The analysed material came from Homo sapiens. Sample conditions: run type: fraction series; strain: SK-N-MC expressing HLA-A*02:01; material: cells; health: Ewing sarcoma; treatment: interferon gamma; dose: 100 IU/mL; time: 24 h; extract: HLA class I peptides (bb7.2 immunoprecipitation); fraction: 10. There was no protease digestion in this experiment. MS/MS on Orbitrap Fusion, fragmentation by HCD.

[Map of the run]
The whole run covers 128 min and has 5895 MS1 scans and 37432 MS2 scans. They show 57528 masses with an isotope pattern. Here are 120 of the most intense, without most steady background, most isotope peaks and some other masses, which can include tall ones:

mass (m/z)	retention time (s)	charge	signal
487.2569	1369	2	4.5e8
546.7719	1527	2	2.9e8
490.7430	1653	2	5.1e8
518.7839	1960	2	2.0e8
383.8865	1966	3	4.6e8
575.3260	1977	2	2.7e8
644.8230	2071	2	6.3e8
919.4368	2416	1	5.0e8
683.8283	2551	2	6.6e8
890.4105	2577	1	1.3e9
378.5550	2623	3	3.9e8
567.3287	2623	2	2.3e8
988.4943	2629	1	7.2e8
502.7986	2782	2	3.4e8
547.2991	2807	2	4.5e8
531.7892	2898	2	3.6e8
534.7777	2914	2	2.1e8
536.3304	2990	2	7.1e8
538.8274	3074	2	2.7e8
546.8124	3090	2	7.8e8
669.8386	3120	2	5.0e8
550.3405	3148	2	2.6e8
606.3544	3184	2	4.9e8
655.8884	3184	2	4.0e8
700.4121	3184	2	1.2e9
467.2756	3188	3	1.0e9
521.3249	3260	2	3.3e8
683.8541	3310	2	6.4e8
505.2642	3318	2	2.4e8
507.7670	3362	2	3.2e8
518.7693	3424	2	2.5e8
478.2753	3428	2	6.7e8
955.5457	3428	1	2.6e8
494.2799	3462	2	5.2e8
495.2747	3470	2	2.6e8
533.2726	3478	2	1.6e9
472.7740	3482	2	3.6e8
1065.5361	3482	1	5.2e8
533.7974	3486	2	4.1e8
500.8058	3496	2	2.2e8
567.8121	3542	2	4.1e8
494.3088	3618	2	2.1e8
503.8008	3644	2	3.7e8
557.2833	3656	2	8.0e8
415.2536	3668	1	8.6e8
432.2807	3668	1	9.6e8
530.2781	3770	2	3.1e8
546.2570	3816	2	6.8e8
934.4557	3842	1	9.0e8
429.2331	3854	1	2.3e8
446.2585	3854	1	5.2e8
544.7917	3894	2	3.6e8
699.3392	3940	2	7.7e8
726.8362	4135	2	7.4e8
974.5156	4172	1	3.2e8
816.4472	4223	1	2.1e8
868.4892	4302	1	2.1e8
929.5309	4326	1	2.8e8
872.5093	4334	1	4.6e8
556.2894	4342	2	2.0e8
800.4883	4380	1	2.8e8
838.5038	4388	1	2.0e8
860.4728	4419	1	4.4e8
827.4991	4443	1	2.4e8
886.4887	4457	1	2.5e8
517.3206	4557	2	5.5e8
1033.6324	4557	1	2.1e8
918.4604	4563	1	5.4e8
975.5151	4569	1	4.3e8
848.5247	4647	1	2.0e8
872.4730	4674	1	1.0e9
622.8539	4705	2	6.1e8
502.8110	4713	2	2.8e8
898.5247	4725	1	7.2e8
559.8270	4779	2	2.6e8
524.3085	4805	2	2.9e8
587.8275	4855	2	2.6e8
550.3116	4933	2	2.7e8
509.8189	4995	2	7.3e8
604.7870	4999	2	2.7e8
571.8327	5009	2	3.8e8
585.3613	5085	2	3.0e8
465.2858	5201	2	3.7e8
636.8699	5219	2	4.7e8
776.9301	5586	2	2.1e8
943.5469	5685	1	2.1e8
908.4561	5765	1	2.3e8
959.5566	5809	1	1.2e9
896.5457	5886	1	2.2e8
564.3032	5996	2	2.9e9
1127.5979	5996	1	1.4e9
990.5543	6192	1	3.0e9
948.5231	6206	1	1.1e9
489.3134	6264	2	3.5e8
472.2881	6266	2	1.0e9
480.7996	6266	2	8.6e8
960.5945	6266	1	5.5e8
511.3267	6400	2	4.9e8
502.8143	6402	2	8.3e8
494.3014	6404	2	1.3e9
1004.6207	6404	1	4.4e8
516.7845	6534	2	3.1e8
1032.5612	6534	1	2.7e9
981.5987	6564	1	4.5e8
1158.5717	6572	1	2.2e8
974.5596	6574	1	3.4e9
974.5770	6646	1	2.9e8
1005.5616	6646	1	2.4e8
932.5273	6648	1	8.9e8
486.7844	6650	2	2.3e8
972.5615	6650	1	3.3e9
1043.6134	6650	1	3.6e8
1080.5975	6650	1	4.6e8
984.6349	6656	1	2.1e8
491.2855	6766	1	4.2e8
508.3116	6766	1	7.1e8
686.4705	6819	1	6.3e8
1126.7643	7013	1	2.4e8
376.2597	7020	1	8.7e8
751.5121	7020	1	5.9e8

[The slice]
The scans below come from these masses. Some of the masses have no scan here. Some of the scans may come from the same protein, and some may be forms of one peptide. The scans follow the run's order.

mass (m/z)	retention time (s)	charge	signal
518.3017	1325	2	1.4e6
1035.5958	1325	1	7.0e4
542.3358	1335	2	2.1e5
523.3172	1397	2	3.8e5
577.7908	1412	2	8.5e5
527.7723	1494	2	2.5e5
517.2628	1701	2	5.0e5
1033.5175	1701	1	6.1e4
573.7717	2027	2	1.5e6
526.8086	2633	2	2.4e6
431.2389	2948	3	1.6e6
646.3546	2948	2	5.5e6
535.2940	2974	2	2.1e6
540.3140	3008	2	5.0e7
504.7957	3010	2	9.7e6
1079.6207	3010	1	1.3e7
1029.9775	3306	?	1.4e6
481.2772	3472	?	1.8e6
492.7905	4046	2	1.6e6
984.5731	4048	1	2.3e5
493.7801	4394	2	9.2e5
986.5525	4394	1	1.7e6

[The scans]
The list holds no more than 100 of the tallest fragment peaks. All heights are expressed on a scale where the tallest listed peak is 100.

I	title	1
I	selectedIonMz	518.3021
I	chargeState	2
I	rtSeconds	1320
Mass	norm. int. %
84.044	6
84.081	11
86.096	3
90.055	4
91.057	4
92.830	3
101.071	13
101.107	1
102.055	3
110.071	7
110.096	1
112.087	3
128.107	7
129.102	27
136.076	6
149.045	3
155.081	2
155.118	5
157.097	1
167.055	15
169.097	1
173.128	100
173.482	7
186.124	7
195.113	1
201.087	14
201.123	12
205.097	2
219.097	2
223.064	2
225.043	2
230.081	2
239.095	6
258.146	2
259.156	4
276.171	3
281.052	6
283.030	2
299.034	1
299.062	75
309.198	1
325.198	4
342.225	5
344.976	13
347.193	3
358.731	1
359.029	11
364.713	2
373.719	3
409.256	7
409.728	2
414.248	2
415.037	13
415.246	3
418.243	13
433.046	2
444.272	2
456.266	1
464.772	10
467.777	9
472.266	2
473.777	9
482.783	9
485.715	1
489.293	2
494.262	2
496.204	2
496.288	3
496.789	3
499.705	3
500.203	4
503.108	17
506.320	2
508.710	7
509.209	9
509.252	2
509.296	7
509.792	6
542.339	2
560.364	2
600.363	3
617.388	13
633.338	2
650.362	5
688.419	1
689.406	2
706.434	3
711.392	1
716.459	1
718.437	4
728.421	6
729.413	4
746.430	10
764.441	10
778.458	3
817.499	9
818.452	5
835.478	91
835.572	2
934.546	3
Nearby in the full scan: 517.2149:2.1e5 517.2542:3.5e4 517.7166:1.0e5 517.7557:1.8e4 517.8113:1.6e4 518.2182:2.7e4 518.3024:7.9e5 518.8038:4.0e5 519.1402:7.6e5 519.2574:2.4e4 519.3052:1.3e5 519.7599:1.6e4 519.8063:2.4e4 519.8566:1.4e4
Labelled peaks: 90.055 y1 +A, 219.097 y2 +E, 347.193 y3 +K, 494.262 y4 +F, 650.362 y5 +R, 778.458 y6 +K, 835.478 y7 +G, 418.243 y7(2+), 934.546 y8 +V, 467.777 y8(2+), 201.123 b2 +TV, 258.146 b3 +G, 542.339 b5 +KR, 689.406 b6 +F, 817.499 b7 +K, 409.256 b7(2+), 473.777 b8(2+) +E, 201.087 y2-H2O, 633.338 y5-NH3, 818.452 y7-NH3, 409.728 y7-NH3(2+), 464.772 b8-H2O(2+), 173.128 a2, 509.296 p-H2O(2+), 509.792 p-NH3(2+), 129.102 VG-CO internal, 157.097 VG internal, 186.124 GK internal, 276.171 FK internal, 342.225 GKR internal, 489.293 GKRF internal, 560.364 KRFK internal, 84.044 imm E-H2O, 84.081 imm K-NH3, 101.107 imm K, 102.055 imm E, 112.087 imm R-NH3
Best candidate: TVGKRFKEA - secure
Protein: Large ribosomal subunit protein uL30 (RPL7, P18124)

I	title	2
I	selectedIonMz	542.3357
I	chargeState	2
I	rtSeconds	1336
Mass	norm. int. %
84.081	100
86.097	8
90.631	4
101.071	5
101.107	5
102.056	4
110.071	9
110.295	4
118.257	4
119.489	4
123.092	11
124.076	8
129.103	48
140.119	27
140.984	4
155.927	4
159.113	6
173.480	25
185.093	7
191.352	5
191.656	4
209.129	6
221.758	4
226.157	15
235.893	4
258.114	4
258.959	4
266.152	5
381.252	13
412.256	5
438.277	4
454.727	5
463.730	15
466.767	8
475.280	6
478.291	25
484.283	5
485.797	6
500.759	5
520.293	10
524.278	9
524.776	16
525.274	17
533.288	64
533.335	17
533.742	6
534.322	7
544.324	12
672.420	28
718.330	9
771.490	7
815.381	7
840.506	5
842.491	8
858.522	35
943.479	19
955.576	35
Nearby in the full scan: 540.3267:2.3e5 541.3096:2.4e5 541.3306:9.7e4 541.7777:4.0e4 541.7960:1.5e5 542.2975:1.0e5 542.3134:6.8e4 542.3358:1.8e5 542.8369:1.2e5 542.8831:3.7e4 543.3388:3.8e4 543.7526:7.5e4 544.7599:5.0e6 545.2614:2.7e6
Labelled peaks: 544.324 y5, 672.420 y6 +K, 771.490 y7 +V, 858.522 y8 +S, 955.576 y9 +P, 478.291 y9(2+), 226.157 b2 +KP, 412.256 b4 +SV, 840.506 y8-H2O, 209.129 b2-NH3, 101.107 a1, 533.335 p-H2O(2+), 84.081 imm K-NH3, 86.097 imm L/I, 101.071 imm Q
Best candidate: KPSVKGRAQL - secure
Protein: T-complex protein 1 subunit zeta (CCT6A, P40227)

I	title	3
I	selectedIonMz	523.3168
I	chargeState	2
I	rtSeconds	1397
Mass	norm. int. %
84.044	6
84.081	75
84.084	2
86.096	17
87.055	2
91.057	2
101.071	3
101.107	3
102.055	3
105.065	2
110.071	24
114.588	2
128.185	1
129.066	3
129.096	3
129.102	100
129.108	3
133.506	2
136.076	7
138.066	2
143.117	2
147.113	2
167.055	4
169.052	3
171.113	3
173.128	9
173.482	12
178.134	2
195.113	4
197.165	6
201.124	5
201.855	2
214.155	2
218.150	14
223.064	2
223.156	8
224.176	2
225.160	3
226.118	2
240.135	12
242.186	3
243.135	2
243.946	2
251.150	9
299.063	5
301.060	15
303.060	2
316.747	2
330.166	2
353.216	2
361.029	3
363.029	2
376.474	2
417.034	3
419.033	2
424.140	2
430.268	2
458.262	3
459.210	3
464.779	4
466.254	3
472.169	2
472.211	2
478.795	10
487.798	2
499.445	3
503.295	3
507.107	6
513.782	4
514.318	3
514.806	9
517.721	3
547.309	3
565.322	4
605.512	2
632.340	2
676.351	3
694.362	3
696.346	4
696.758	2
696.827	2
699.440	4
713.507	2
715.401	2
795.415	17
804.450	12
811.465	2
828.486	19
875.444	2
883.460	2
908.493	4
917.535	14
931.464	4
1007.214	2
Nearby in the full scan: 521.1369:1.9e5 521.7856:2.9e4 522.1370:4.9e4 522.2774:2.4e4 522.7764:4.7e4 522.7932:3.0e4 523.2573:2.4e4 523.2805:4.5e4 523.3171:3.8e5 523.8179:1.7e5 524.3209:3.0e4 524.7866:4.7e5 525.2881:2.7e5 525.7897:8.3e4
Labelled peaks: 218.150 y2 +KA, 547.309 y5 +SLE, 676.351 y6 +E, 804.450 y7 +K, 917.535 y8 +L, 242.186 b2 +KL, 699.440 b6, 828.486 b7 +E, 478.795 b8(2+) +K, 201.124 y2-NH3, 330.166 y3-NH3, 224.176 b2-H2O, 225.160 b2-NH3, 811.465 b7-NH3, 101.107 a1, 514.806 p-NH3(2+), 458.262 LKES internal, 459.210 ESLE internal, 84.044 imm E-H2O, 84.081 imm K-NH3, 86.096 imm L/I, 102.055 imm E
Best candidate: KLKESLEKA - secure
Protein: Dystonin (DST, Q03001)

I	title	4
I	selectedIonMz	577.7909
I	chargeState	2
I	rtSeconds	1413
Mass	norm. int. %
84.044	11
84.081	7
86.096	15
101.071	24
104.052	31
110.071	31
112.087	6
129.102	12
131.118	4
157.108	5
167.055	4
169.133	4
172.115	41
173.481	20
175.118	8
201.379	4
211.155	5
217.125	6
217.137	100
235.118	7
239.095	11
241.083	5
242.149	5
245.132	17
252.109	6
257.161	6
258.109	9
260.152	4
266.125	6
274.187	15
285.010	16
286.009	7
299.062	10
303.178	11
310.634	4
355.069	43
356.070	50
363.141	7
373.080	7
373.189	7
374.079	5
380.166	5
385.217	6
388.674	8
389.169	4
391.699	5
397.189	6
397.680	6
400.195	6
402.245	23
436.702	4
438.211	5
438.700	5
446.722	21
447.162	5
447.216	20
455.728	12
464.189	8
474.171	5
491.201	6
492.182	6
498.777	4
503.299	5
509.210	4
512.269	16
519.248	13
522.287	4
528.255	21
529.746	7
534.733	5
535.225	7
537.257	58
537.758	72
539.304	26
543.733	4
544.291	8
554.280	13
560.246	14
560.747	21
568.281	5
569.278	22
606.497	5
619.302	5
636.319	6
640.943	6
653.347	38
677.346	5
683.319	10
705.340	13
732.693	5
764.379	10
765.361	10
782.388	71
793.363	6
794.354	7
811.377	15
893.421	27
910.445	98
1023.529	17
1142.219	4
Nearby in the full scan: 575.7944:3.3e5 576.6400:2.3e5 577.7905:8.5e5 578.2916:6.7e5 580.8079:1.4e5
Labelled peaks: 274.187 y2 +RV, 402.245 y3 +Q, 539.304 y4 +H, 653.347 y5 +N, 782.388 y6 +E, 391.699 y6(2+), 910.445 y7 +Q, 455.728 y7(2+), 1023.529 y8 +L, 512.269 y8(2+), 245.132 b2 +ML, 373.189 b3 +Q, 519.248 b8(2+), 257.161 y2-NH3, 385.217 y3-NH3, 636.319 y5-NH3, 764.379 y6-H2O, 765.361 y6-NH3, 893.421 y7-NH3, 446.722 y7-H2O(2+), 447.216 y7-NH3(2+), 217.137 a2, 569.278 p-NH3(2+), 242.149 LQ internal, 252.109 NH internal, 258.109 QE internal, 266.125 HQ internal, 380.166 NHQ internal, 509.210 QENH internal, 84.044 imm E-H2O, 86.096 imm L/I, 101.071 imm Q, 104.052 imm M, 110.071 imm H, 112.087 imm R-NH3
Best candidate: MLQENHQRV - secure
Protein: V-type proton ATPase subunit H (ATP6V1H, Q9UI12)

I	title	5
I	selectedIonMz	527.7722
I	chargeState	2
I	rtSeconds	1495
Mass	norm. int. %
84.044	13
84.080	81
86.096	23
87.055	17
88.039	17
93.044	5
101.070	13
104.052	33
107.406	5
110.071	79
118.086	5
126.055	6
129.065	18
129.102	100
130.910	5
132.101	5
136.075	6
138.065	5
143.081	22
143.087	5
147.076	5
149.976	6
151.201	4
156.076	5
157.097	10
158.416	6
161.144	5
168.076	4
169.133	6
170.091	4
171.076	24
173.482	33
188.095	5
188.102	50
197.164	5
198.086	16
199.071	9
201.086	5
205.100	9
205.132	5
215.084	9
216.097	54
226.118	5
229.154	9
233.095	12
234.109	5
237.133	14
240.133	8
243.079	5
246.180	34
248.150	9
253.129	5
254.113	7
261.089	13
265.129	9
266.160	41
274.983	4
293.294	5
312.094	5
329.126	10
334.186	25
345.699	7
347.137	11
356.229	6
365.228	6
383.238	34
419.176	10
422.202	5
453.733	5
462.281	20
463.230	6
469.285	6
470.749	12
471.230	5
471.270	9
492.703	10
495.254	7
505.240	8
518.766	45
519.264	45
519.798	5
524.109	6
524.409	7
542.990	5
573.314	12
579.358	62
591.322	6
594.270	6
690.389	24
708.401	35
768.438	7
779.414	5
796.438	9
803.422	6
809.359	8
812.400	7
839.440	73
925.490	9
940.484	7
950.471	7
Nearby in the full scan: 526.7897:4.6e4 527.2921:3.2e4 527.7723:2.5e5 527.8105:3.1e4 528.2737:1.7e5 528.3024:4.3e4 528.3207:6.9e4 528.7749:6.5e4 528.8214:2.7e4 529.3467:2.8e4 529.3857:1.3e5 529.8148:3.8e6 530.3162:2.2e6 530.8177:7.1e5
Labelled peaks: 118.086 y1 +V, 246.180 y2 +K, 383.238 y3 +H, 579.358 y5 +PV, 708.401 y6 +E, 839.440 y7 +M, 940.484 y8 +T, 470.749 y8(2+), 216.097 b2 +NT, 347.137 b3 +M, 809.359 b7, 229.154 y2-NH3, 365.228 y3-H2O, 690.389 y6-H2O, 345.699 y6-H2O(2+), 198.086 b2-H2O, 199.071 b2-NH3, 329.126 b3-H2O, 87.055 a1, 188.102 a2, 518.766 p-H2O(2+), 205.100 TM-CO internal, 215.084 TM-H2O internal, 233.095 TM internal, 237.133 VH internal, 243.079 ME-H2O internal, 261.089 ME internal, 266.160 HK internal, 334.186 PVH internal, 462.281 PVHK internal, 463.230 EPVH internal, 84.044 imm E-H2O, 84.080 imm K-NH3, 104.052 imm M, 110.071 imm H, 519.264 p-H2O(2+) isotope
Best candidate: NTMEPVHKV - secure
Protein: HMG box transcription factor BBX (BBX, Q8WY36)

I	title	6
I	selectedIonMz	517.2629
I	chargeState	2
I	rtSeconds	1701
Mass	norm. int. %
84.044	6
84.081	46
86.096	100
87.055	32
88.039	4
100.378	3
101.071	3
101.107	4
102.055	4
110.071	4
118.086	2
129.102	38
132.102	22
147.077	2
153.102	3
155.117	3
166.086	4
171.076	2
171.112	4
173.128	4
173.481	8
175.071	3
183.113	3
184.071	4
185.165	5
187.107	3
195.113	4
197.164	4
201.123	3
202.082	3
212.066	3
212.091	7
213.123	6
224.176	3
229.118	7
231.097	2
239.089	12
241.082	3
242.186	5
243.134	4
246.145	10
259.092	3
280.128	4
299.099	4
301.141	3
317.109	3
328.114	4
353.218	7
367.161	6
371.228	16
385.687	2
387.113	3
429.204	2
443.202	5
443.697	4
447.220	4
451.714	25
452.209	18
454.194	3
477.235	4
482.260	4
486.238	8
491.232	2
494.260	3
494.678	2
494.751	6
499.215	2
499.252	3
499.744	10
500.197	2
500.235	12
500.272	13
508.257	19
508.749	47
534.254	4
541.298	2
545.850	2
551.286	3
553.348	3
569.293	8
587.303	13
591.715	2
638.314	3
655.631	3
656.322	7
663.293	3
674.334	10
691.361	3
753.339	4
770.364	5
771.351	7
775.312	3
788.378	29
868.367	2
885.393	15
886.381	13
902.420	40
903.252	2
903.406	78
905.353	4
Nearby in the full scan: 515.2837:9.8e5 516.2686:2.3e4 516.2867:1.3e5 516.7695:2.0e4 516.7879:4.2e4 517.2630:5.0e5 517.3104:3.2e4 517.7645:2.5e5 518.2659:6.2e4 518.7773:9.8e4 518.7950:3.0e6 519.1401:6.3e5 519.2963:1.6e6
Labelled peaks: 132.102 y1 +L, 246.145 y2 +N, 447.220 y4 +SN, 534.254 y5 +S, 663.293 y6 +E, 242.186 b2 +KL, 371.228 b3 +E, 500.272 b4 +E, 587.303 b5 +S, 674.334 b6 +S, 788.378 b7 +N, 902.420 b8 +N, 451.714 b8(2+), 229.118 y2-NH3, 775.312 y7-NH3, 224.176 b2-H2O, 353.218 b3-H2O, 482.260 b4-H2O, 569.293 b5-H2O, 656.322 b6-H2O, 770.364 b7-H2O, 771.351 b7-NH3, 385.687 b7-H2O(2+), 885.393 b8-NH3, 443.202 b8-NH3(2+), 101.107 a1, 508.257 p-H2O(2+), 508.749 p-NH3(2+), 147.077 SS-CO internal, 175.071 SS internal, 184.071 SN-H2O internal, 202.082 SN internal, 231.097 EE-CO internal, 241.082 EE-H2O internal, 243.134 LE internal, 259.092 EE internal, 84.044 imm E-H2O, 84.081 imm K-NH3, 86.096 imm L/I, 87.055 imm N, 102.055 imm E
Best candidate: KLEESSNNL - secure
Protein: Dystonin (DST, Q03001)

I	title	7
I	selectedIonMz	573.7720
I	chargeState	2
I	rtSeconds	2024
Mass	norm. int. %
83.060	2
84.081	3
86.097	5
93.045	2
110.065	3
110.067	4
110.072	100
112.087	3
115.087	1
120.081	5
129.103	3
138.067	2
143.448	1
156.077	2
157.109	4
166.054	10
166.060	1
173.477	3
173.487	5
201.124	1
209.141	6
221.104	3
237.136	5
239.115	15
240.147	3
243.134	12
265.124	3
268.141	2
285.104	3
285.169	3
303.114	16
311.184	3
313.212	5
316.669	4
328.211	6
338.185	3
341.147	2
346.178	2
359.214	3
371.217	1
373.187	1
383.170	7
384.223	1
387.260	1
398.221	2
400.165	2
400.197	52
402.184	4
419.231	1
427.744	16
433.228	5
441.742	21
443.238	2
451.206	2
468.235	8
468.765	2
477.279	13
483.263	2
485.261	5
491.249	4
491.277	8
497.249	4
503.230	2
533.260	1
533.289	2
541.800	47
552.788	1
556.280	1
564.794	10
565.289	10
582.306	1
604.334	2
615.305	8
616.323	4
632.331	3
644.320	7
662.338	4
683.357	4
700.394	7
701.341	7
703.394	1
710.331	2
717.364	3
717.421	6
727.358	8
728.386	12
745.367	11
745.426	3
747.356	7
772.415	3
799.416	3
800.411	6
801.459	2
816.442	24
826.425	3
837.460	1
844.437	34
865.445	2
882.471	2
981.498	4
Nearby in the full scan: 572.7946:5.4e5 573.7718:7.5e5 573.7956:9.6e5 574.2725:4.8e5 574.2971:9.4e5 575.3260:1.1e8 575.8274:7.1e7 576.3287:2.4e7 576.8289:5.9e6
Labelled peaks: 166.054 y1 +M[+15.9949], 303.114 y2 +H, 402.184 y3 +V, 503.230 y4 +T, 747.356 y6 +PF, 285.169 b2 +RQ, 400.197 b3 +D, 497.249 b4 +P, 644.320 b5 +F, 745.367 b6 +T, 373.187 b6(2+), 844.437 b7 +V, 981.498 b8 +H, 491.249 b8(2+), 239.115 y2-CH4SO, 285.104 y2-H2O, 338.185 y3-CH4SO, 683.357 y6-CH4SO, 268.141 b2-NH3, 383.170 b3-NH3, 727.358 b6-H2O, 826.425 b7-H2O, 616.323 a5, 816.442 a7, 201.124 TV internal, 209.141 VH-CO internal, 237.136 VH internal, 341.147 QDP internal, 346.178 PFT internal, 582.306 PFTVH internal, 110.072 imm H, 112.087 imm R-NH3, 120.081 imm F
Best candidate: RQDPFTVHM[+15.9949] - secure
Protein: V-type proton ATPase subunit H (ATP6V1H, Q9UI12)

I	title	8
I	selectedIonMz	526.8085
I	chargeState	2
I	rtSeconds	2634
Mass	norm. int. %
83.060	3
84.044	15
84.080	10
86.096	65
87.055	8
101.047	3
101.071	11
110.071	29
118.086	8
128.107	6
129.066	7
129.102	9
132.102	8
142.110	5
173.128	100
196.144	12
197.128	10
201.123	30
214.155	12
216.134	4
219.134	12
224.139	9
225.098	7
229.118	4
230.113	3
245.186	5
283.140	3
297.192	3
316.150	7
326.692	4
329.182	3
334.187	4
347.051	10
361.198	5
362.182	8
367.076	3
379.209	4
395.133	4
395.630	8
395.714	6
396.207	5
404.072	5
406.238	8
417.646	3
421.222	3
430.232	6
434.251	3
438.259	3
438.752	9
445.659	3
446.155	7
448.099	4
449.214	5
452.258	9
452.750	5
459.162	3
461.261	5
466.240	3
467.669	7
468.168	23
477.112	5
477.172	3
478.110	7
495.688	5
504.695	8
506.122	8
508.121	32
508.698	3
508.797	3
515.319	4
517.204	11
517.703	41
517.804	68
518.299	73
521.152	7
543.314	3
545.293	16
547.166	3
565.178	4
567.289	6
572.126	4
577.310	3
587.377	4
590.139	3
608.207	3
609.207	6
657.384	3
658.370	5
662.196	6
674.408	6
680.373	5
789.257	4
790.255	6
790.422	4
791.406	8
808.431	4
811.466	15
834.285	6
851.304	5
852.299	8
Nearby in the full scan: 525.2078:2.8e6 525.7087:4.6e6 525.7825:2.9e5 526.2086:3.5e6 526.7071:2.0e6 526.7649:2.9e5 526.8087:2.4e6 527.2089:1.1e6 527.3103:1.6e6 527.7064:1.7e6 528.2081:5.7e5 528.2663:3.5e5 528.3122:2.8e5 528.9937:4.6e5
Labelled peaks: 132.102 y1 +L, 245.186 y2 +L, 587.377 y5 +KVD, 674.408 y6 +S, 811.466 y7 +H, 406.238 y7(2+), 379.209 b3 +QLH, 466.240 b4 +S, 808.431 b7 +KVD, 461.261 b8(2+) +L, 657.384 y6-NH3, 224.139 b2-H2O, 361.198 b3-H2O, 362.182 b3-NH3, 449.214 b4-NH3, 577.310 b5-NH3, 790.422 b7-H2O, 791.406 b7-NH3, 395.714 b7-H2O(2+), 396.207 b7-NH3(2+), 452.258 b8-H2O(2+), 452.750 b8-NH3(2+), 101.071 a1, 214.155 a2, 517.804 p-H2O(2+), 518.299 p-NH3(2+), 430.232 SKVD internal, 84.044 imm Q-NH3, 84.080 imm K-NH3, 86.096 imm L/I, 110.071 imm H
Best candidate: QLHSKVDLL - secure
Protein: BEN domain-containing protein 3 (BEND3, Q5T5X7)

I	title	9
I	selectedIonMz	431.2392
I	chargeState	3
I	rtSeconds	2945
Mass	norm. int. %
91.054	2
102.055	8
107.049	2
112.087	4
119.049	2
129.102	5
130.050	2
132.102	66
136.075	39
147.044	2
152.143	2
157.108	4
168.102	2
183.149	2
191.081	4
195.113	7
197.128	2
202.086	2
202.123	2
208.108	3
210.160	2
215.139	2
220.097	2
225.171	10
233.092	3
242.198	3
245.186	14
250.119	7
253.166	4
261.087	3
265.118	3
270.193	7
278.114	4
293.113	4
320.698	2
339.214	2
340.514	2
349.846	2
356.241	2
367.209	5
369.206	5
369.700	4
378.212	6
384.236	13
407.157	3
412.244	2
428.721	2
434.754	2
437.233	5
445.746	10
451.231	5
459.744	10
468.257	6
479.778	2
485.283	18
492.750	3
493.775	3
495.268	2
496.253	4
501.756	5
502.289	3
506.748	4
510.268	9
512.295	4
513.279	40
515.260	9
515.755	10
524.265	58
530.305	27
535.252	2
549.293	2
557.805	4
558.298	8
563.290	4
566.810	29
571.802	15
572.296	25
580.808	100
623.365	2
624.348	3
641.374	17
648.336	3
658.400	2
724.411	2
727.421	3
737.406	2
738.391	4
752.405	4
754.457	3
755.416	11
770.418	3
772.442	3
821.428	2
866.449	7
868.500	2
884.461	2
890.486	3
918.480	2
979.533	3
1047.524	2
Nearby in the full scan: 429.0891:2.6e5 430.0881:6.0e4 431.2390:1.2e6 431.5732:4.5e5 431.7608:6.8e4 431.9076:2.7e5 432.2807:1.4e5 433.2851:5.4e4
Labelled peaks: 132.102 y1 +L, 245.186 y2 +L, 270.193 b2 +RL, 384.236 b3 +N, 513.279 b4 +E, 641.374 b5 +K, 755.416 b6 +N, 378.212 b6(2+), 918.480 b7 +Y, 459.744 b7(2+), 1047.524 b8 +E, 524.265 b8(2+), 580.808 b9(2+) +L, 253.166 b2-NH3, 367.209 b3-NH3, 495.268 b4-H2O, 496.253 b4-NH3, 623.365 b5-H2O, 624.348 b5-NH3, 737.406 b6-H2O, 738.391 b6-NH3, 369.206 b6-H2O(2+), 369.700 b6-NH3(2+), 451.231 b7-NH3(2+), 515.260 b8-H2O(2+), 515.755 b8-NH3(2+), 571.802 b9-H2O(2+), 572.296 b9-NH3(2+), 242.198 a2, 356.241 a3, 485.283 a4, 727.421 a6, 890.486 a7, 250.119 NY-CO internal, 265.118 YE-CO internal, 278.114 NY internal, 293.113 YE internal, 407.157 NYE internal, 535.252 EKNY internal, 102.055 imm E, 112.087 imm R-NH3, 136.075 imm Y
Best candidate: RLNEKNYELL - secure
Protein: V-type proton ATPase subunit H (ATP6V1H, Q9UI12)

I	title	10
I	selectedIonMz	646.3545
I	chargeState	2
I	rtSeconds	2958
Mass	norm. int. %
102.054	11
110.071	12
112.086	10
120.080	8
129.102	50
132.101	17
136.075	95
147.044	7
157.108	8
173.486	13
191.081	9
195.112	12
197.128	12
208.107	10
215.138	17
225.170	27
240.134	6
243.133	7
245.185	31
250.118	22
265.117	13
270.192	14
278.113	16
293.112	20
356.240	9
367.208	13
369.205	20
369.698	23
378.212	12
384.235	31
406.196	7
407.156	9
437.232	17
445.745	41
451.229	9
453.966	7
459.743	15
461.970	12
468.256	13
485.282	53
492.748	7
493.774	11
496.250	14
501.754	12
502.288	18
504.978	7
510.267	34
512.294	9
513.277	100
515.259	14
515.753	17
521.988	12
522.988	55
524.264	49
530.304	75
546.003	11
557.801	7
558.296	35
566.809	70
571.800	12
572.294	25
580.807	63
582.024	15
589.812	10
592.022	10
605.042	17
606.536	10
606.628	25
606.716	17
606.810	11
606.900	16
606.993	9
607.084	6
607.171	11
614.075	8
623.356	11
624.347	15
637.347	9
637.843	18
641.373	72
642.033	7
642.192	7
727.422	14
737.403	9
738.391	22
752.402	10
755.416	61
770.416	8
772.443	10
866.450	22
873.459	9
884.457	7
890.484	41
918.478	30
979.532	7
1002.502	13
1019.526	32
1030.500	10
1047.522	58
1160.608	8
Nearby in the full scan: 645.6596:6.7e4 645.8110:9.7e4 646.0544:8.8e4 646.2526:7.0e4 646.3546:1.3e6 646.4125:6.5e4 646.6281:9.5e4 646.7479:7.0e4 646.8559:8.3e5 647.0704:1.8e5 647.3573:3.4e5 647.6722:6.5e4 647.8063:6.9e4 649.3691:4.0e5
The same neutral mass as scan 9, at another charge and at about the same time. Shared peaks include scan 9's b6(2+), b7, b7(2+), b8, b8(2+), b9(2+), y1 and y2.
Labelled peaks: 132.101 y1 +L, 245.185 y2 +L, 270.192 b2 +RL, 384.235 b3 +N, 513.277 b4 +E, 641.373 b5 +K, 755.416 b6 +N, 378.212 b6(2+), 918.478 b7 +Y, 459.743 b7(2+), 1047.522 b8 +E, 524.264 b8(2+), 1160.608 b9 +L, 580.807 b9(2+), 367.208 b3-NH3, 496.250 b4-NH3, 623.356 b5-H2O, 624.347 b5-NH3, 737.403 b6-H2O, 738.391 b6-NH3, 369.205 b6-H2O(2+), 369.698 b6-NH3(2+), 451.229 b7-NH3(2+), 1030.500 b8-NH3, 515.259 b8-H2O(2+), 515.753 b8-NH3(2+), 571.800 b9-H2O(2+), 572.294 b9-NH3(2+), 356.240 a3, 485.282 a4, 727.422 a6, 890.484 a7, 1019.526 a8, 637.347 p-H2O(2+), 637.843 p-NH3(2+), 215.138 EL-CO internal, 243.133 EL internal, 250.118 NY-CO internal, 265.117 YE-CO internal, 278.113 NY internal, 293.112 YE internal, 406.196 YEL internal, 407.156 NYE internal, 102.054 imm E, 112.086 imm R-NH3, 136.075 imm Y
Best candidate: RLNEKNYELL - secure
Protein: V-type proton ATPase subunit H (ATP6V1H, Q9UI12)

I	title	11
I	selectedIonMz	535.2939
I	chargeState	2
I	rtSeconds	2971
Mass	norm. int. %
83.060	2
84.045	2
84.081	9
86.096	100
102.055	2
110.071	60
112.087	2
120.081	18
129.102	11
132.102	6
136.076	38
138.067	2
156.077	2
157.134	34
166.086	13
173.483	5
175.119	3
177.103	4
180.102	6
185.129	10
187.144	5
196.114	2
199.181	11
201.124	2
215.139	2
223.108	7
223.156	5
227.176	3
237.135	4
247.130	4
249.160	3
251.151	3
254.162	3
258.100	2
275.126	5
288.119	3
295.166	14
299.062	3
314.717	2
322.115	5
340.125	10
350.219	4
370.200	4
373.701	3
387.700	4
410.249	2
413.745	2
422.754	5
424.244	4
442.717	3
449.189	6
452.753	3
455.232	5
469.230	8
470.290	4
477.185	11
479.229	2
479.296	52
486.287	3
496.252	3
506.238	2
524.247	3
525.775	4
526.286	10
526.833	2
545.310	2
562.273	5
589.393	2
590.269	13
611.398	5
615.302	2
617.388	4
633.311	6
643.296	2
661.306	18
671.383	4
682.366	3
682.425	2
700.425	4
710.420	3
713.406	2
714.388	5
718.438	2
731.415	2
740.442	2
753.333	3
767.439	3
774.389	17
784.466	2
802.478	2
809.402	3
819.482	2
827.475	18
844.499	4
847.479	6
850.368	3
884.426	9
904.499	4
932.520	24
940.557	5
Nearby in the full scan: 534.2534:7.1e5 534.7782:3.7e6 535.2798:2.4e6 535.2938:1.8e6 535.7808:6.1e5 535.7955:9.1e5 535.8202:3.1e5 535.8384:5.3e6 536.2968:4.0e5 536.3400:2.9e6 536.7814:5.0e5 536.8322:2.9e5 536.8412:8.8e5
Labelled peaks: 166.086 y1 +F, 223.108 y2 +G, 932.520 y8, 617.388 b5, 718.438 b6 +T, 847.479 b7 +E, 424.244 b7(2+), 904.499 b8 +G, 452.753 b8(2+), 700.425 b6-H2O, 589.393 a5, 819.482 a7, 526.286 p-H2O(2+), 288.119 TEG internal, 710.420 PRIITE internal, 84.045 imm E-H2O, 86.096 imm L/I, 102.055 imm E, 110.071 imm H, 112.087 imm R-NH3, 120.081 imm F
Best candidate: HPRIITEGF - probable
Protein: T-complex protein 1 subunit zeta (CCT6A, P40227)
Probably co-isolated: ALSDHHIYL (2+), giving 132.102 y1, 185.129 b2, 295.166 y2, 524.247 b5, 545.310 y4, 661.306 b6, 682.366 y5, 774.389 b7, 884.426 y7

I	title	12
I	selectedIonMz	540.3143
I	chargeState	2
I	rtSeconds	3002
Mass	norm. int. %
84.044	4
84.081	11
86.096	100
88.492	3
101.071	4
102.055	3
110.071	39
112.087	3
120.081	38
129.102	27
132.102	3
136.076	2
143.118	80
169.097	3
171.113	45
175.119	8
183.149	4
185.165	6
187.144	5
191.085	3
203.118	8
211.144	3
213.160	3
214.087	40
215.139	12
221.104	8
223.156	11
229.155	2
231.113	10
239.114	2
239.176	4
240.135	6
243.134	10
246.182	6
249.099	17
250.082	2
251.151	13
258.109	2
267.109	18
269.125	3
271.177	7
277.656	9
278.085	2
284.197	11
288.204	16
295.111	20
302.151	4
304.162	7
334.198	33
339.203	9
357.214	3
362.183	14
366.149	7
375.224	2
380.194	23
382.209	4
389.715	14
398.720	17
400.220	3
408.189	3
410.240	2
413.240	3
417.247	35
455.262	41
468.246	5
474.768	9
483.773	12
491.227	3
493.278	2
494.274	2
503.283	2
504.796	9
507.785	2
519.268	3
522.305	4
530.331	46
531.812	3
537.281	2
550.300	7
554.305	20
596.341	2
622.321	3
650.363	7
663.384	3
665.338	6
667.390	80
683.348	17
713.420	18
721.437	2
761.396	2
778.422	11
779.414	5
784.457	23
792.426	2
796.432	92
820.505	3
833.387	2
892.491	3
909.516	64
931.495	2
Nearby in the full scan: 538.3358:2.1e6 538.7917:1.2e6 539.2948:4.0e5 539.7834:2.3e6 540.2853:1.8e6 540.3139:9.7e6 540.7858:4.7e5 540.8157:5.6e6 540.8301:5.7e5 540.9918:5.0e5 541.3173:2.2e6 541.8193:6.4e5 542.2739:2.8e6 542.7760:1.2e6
Labelled peaks: 132.102 y1 +L, 288.204 y2 +R, 417.247 y3 +E, 530.331 y4 +L, 667.390 y5 +H, 334.198 y5(2+), 796.432 y6 +E, 398.720 y6(2+), 909.516 y7 +I, 455.262 y7(2+), 504.796 y8(2+) +V, 171.113 b2 +AV, 284.197 b3 +I, 413.240 b4 +E, 550.300 b5 +H, 663.384 b6 +L, 792.426 b7 +E, 474.768 b8(2+) +R, 271.177 y2-NH3, 400.220 y3-NH3, 650.363 y5-NH3, 778.422 y6-H2O, 389.715 y6-H2O(2+), 892.491 y7-NH3, 931.495 b8-NH3, 143.118 a2, 522.305 a5, 185.165 VI-CO internal, 213.160 VI internal, 215.139 IE-CO internal, 223.156 HL-CO internal, 239.114 EH-CO internal, 243.134 IE internal, 249.099 EH-H2O internal, 251.151 HL internal, 267.109 EH internal, 362.183 IEH-H2O internal, 380.194 IEH internal, 493.278 IEHL internal, 84.044 imm E-H2O, 86.096 imm L/I, 102.055 imm E, 110.071 imm H, 112.087 imm R-NH3
Best candidate: AVIEHLERL - secure
Protein: Glutamyl-tRNA(Gln) amidotransferase subunit C, mitochondrial (GATC, O43716)
Probably co-isolated: FM[+15.9949]APLQEKV (2+), giving 246.182 y2, 295.111 b2, 366.149 b3, 375.224 y3, 503.283 y4, 713.420 y6, 784.457 y7, 833.387 b7

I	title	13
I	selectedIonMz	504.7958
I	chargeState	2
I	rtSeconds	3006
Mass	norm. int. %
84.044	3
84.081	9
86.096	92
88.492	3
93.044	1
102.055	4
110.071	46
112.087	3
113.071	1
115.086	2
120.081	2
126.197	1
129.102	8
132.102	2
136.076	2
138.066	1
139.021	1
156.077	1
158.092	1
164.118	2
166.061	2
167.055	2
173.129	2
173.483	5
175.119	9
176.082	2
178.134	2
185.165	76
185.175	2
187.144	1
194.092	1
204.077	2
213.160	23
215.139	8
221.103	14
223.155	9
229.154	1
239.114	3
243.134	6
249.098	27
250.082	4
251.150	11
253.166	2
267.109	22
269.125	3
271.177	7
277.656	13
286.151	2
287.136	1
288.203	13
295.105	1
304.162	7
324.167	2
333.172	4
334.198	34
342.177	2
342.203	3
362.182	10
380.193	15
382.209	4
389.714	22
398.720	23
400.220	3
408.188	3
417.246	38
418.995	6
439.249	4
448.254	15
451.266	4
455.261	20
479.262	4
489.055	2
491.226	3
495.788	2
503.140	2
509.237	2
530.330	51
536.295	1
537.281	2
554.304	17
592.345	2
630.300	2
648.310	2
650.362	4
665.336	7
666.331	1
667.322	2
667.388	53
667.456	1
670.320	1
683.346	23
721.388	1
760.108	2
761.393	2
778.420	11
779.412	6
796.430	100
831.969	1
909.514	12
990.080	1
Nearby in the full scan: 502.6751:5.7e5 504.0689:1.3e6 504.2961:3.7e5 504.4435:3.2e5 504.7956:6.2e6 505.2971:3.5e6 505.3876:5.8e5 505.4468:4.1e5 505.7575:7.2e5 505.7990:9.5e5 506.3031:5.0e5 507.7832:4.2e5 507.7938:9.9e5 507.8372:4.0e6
Relative to scan 12, this peptide measures about 71.04 Da lighter. The peaks in common include scan 12's y3, y4, y5, y5(2+), y6, y6(2+), y7 and y7(2+). Shifted by that mass: that scan's b3 to 213.160 (b2 here), b4 to 342.203 (b3 here), b5 to 479.262 (b4 here), b6 to 592.345 (b5 here), b7 to 721.388 (b6 here).
Labelled peaks: 132.102 y1 +L, 288.203 y2 +R, 417.246 y3 +E, 530.330 y4 +L, 667.388 y5 +H, 334.198 y5(2+), 796.430 y6 +E, 398.720 y6(2+), 909.514 y7 +I, 455.261 y7(2+), 213.160 b2 +VI, 342.203 b3 +E, 479.262 b4 +H, 592.345 b5 +L, 721.388 b6 +E, 439.249 b7(2+) +R, 271.177 y2-NH3, 400.220 y3-NH3, 650.362 y5-NH3, 778.420 y6-H2O, 779.412 y6-NH3, 389.714 y6-H2O(2+), 185.165 a2, 451.266 a4, 495.788 p-H2O(2+), 215.139 IE-CO internal, 223.155 HL-CO internal, 239.114 EH-CO internal, 243.134 IE internal, 249.098 EH-H2O internal, 251.150 HL internal, 267.109 EH internal, 286.151 ER internal, 362.182 IEH-H2O internal, 380.193 IEH internal, 509.237 EHLE internal, 536.295 HLER internal, 84.044 imm E-H2O, 86.096 imm L/I, 102.055 imm E, 110.071 imm H, 112.087 imm R-NH3
Best candidate: VIEHLERL - secure
Protein: Glutamyl-tRNA(Gln) amidotransferase subunit C, mitochondrial (GATC, O43716)

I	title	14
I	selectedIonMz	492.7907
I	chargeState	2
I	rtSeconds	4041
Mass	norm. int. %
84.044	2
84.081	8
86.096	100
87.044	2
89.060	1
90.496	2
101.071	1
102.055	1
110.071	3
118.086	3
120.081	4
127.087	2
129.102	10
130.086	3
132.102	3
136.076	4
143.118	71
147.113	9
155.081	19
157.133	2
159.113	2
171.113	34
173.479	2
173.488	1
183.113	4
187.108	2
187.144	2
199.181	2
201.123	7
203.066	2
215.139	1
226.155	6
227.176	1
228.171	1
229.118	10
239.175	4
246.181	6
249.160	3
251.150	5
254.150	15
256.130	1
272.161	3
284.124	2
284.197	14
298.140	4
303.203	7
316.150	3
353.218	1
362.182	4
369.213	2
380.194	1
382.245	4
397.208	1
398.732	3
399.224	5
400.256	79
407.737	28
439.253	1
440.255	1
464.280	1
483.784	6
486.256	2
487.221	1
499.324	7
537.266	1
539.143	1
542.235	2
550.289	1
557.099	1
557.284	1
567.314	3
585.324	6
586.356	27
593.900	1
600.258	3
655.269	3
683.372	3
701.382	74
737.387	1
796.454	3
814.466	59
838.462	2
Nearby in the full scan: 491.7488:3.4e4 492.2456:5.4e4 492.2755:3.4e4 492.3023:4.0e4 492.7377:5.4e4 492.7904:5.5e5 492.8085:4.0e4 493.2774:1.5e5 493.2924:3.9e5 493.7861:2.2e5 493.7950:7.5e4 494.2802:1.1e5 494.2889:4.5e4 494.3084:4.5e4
Labelled peaks: 147.113 y1 +K, 246.181 y2 +V, 303.203 y3 +G, 400.256 y4 +P, 499.324 y5 +V, 586.356 y6 +S, 701.382 y7 +D, 814.466 y8 +L, 407.737 y8(2+), 464.280 y9(2+) +L, 171.113 b2 +GL, 284.197 b3 +L, 399.224 b4 +D, 486.256 b5 +S, 585.324 b6 +V, 838.462 b9 +PGV, 129.102 y1-H2O, 130.086 y1-NH3, 228.171 y2-H2O, 382.245 y4-H2O, 683.372 y7-H2O, 796.454 y8-H2O, 398.732 y8-H2O(2+), 567.314 b6-H2O, 143.118 a2, 483.784 p-H2O(2+), 127.087 PG-CO internal, 155.081 PG internal, 159.113 SV-CO internal, 187.108 SV internal, 199.181 LL-CO internal, 201.123 LD-CO internal, 203.066 DS internal, 227.176 LL internal, 229.118 LD internal, 254.150 VPG internal, 298.140 LDS-H2O internal, 316.150 LDS internal, 353.218 VPGV internal, 84.081 imm K-NH3, 86.096 imm L/I
Best candidate: GLLDSVPGVK - secure
Protein: BEN domain-containing protein 3 (BEND3, Q5T5X7)

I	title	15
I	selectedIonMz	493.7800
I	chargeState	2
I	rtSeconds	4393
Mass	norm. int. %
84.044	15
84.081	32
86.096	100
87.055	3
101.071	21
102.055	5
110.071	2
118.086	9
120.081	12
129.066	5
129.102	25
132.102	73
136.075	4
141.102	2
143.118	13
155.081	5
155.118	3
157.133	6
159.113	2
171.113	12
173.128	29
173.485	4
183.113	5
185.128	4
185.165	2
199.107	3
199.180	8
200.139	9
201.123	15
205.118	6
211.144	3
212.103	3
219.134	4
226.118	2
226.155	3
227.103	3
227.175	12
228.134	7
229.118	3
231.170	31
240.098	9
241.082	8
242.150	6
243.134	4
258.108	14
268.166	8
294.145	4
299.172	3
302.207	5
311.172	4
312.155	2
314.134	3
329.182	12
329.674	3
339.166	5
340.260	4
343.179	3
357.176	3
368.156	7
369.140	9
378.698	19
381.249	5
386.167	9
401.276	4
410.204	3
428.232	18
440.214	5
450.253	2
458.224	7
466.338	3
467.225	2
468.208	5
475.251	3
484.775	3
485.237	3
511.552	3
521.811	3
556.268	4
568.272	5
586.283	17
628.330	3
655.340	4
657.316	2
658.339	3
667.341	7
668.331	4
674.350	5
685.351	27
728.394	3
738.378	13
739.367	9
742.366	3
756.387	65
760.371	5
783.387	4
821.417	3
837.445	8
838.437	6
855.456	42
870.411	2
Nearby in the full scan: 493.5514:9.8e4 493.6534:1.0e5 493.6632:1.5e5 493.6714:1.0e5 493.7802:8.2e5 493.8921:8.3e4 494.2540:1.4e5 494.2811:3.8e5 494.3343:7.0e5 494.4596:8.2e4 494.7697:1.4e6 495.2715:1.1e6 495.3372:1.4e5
Labelled peaks: 132.102 y1 +L, 231.170 y2 +V, 302.207 y3 +A, 401.276 y4 +V, 201.123 b2 +SL, 329.182 b3 +Q, 458.224 b4 +E, 586.283 b5 +Q, 685.351 b6 +V, 756.387 b7 +A, 855.456 b8 +V, 183.113 b2-H2O, 311.172 b3-H2O, 312.155 b3-NH3, 440.214 b4-H2O, 568.272 b5-H2O, 667.341 b6-H2O, 738.378 b7-H2O, 739.367 b7-NH3, 837.445 b8-H2O, 838.437 b8-NH3, 173.128 a2, 728.394 a7, 484.775 p-H2O(2+), 143.118 VA-CO internal, 171.113 VA internal, 200.139 QV-CO internal, 228.134 QV internal, 240.098 QE-H2O internal, 242.150 LQ internal, 258.108 QE internal, 299.172 QVA internal, 339.166 EQV-H2O internal, 357.176 EQV internal, 368.156 QEQ-H2O internal, 386.167 QEQ internal, 485.237 QEQV internal, 84.044 imm E-H2O, 86.096 imm L/I, 101.071 imm Q, 102.055 imm E
Best candidate: SLQEQVAVL - secure
Protein: Ankyrin repeat domain-containing protein 24 (ANKRD24, Q8TF21)

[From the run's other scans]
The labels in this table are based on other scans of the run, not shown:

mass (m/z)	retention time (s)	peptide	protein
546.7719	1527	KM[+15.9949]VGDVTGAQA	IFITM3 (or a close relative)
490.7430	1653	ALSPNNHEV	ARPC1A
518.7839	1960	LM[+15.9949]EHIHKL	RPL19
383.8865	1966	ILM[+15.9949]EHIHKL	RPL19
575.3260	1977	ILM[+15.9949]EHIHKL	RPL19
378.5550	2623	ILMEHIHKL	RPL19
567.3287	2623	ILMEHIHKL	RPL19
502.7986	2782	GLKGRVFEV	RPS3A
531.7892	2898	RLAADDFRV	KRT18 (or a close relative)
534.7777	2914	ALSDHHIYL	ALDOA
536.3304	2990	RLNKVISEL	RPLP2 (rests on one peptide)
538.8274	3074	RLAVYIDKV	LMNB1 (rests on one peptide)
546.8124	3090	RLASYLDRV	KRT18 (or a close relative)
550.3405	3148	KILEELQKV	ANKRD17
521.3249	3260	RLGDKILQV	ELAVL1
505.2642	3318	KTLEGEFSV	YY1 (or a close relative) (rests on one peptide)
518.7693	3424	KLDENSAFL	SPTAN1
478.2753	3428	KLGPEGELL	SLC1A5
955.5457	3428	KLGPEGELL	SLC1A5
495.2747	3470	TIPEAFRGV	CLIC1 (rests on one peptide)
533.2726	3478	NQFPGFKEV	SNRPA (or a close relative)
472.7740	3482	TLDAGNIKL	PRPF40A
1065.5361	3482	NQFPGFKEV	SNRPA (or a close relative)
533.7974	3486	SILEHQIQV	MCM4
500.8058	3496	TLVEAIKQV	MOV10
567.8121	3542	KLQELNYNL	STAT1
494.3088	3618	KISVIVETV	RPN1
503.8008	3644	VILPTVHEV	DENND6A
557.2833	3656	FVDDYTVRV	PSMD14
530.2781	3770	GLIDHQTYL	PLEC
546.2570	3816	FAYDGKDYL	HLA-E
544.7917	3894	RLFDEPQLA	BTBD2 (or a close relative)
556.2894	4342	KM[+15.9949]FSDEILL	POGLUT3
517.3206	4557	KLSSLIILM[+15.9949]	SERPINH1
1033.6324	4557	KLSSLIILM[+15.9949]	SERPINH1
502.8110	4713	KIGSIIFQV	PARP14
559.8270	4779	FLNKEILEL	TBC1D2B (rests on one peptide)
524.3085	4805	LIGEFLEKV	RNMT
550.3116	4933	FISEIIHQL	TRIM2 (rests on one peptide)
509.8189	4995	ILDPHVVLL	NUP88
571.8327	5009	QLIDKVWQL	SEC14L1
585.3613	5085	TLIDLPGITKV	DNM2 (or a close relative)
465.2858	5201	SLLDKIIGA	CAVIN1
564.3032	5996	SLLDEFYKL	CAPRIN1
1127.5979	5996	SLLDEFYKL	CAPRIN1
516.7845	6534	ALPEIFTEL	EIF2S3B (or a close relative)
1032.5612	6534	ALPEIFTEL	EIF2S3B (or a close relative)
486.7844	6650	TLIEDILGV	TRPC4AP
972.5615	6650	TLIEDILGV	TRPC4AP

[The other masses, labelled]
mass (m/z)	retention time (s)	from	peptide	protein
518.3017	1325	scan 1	TVGKRFKEA	RPL7
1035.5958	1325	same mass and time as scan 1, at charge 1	TVGKRFKEA	RPL7
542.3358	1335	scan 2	KPSVKGRAQL	CCT6A
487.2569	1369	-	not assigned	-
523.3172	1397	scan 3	KLKESLEKA	DST
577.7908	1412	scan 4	MLQENHQRV	ATP6V1H
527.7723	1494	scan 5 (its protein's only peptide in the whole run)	NTMEPVHKV	BBX (rests on one peptide)
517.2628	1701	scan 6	KLEESSNNL	DST
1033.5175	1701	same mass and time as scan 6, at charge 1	KLEESSNNL	DST
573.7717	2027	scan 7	RQDPFTVHM[+15.9949]	ATP6V1H
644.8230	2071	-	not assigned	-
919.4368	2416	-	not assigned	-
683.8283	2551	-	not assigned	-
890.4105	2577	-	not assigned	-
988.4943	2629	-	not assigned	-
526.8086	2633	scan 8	QLHSKVDLL	BEND3
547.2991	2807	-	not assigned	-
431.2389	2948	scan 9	RLNEKNYELL	ATP6V1H
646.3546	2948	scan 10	RLNEKNYELL	ATP6V1H
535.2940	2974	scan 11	HPRIITEGF	CCT6A
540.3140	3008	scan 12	AVIEHLERL	GATC
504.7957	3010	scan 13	VIEHLERL	GATC
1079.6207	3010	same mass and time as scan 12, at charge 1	AVIEHLERL	GATC
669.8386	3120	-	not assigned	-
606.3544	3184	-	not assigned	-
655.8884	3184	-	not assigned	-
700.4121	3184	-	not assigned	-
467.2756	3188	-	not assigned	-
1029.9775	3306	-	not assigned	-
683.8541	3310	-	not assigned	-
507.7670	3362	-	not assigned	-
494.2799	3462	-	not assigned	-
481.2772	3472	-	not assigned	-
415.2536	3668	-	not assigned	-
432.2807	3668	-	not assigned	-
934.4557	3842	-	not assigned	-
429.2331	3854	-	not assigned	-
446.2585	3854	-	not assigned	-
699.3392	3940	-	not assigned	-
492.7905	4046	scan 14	GLLDSVPGVK	BEND3
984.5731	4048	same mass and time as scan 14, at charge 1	GLLDSVPGVK	BEND3
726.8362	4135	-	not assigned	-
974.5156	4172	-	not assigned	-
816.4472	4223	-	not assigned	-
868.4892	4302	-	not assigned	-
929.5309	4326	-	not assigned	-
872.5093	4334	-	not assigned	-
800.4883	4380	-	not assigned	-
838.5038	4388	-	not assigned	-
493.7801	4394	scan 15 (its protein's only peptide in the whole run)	SLQEQVAVL	ANKRD24 (rests on one peptide)
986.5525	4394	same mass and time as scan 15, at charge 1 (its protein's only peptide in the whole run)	SLQEQVAVL	ANKRD24 (rests on one peptide)
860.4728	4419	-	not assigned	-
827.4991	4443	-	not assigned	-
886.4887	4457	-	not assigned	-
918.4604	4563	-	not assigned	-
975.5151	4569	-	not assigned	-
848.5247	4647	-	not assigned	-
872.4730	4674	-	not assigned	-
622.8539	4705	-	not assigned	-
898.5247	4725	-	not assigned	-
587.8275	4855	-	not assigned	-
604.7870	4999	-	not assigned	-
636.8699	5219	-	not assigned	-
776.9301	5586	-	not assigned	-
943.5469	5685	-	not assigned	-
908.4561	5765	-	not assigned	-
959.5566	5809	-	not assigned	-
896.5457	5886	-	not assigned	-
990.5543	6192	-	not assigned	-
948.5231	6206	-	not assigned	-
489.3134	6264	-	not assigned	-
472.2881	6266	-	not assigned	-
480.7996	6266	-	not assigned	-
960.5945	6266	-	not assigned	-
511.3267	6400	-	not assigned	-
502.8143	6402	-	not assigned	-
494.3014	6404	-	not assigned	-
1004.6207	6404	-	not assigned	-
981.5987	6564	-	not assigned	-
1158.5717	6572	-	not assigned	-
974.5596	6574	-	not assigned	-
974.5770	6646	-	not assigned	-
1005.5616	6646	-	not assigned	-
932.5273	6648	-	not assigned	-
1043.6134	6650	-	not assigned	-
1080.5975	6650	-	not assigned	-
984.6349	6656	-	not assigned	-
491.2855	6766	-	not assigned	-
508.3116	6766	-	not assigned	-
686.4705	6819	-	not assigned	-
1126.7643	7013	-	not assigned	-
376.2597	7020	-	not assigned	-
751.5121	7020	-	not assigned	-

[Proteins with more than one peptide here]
- Scans 2 and 11: 2 peptides of T-complex protein 1 subunit zeta (CCT6A, P40227). These scans cover residues 115-123 and 426-435 of its 531 residues.
- Scans 3 and 6: 2 peptides of Dystonin (DST, Q03001). These scans cover residues 4619-4627 and 4949-4957 of its 7570 residues.
- Scans 4, 7, 9 and 10: 3 peptides of V-type proton ATPase subunit H (ATP6V1H, Q9UI12). These scans cover residues 100-108, 132-140 and 382-391 of its 483 residues.
- Scans 8 and 14: 2 peptides of BEN domain-containing protein 3 (BEND3, Q5T5X7). These scans cover residues 64-73 and 212-220 of its 828 residues.
- Scans 12 and 13: 2 peptides of Glutamyl-tRNA(Gln) amidotransferase subunit C, mitochondrial (GATC, O43716). These scans cover residues 35-43 of its 136 residues.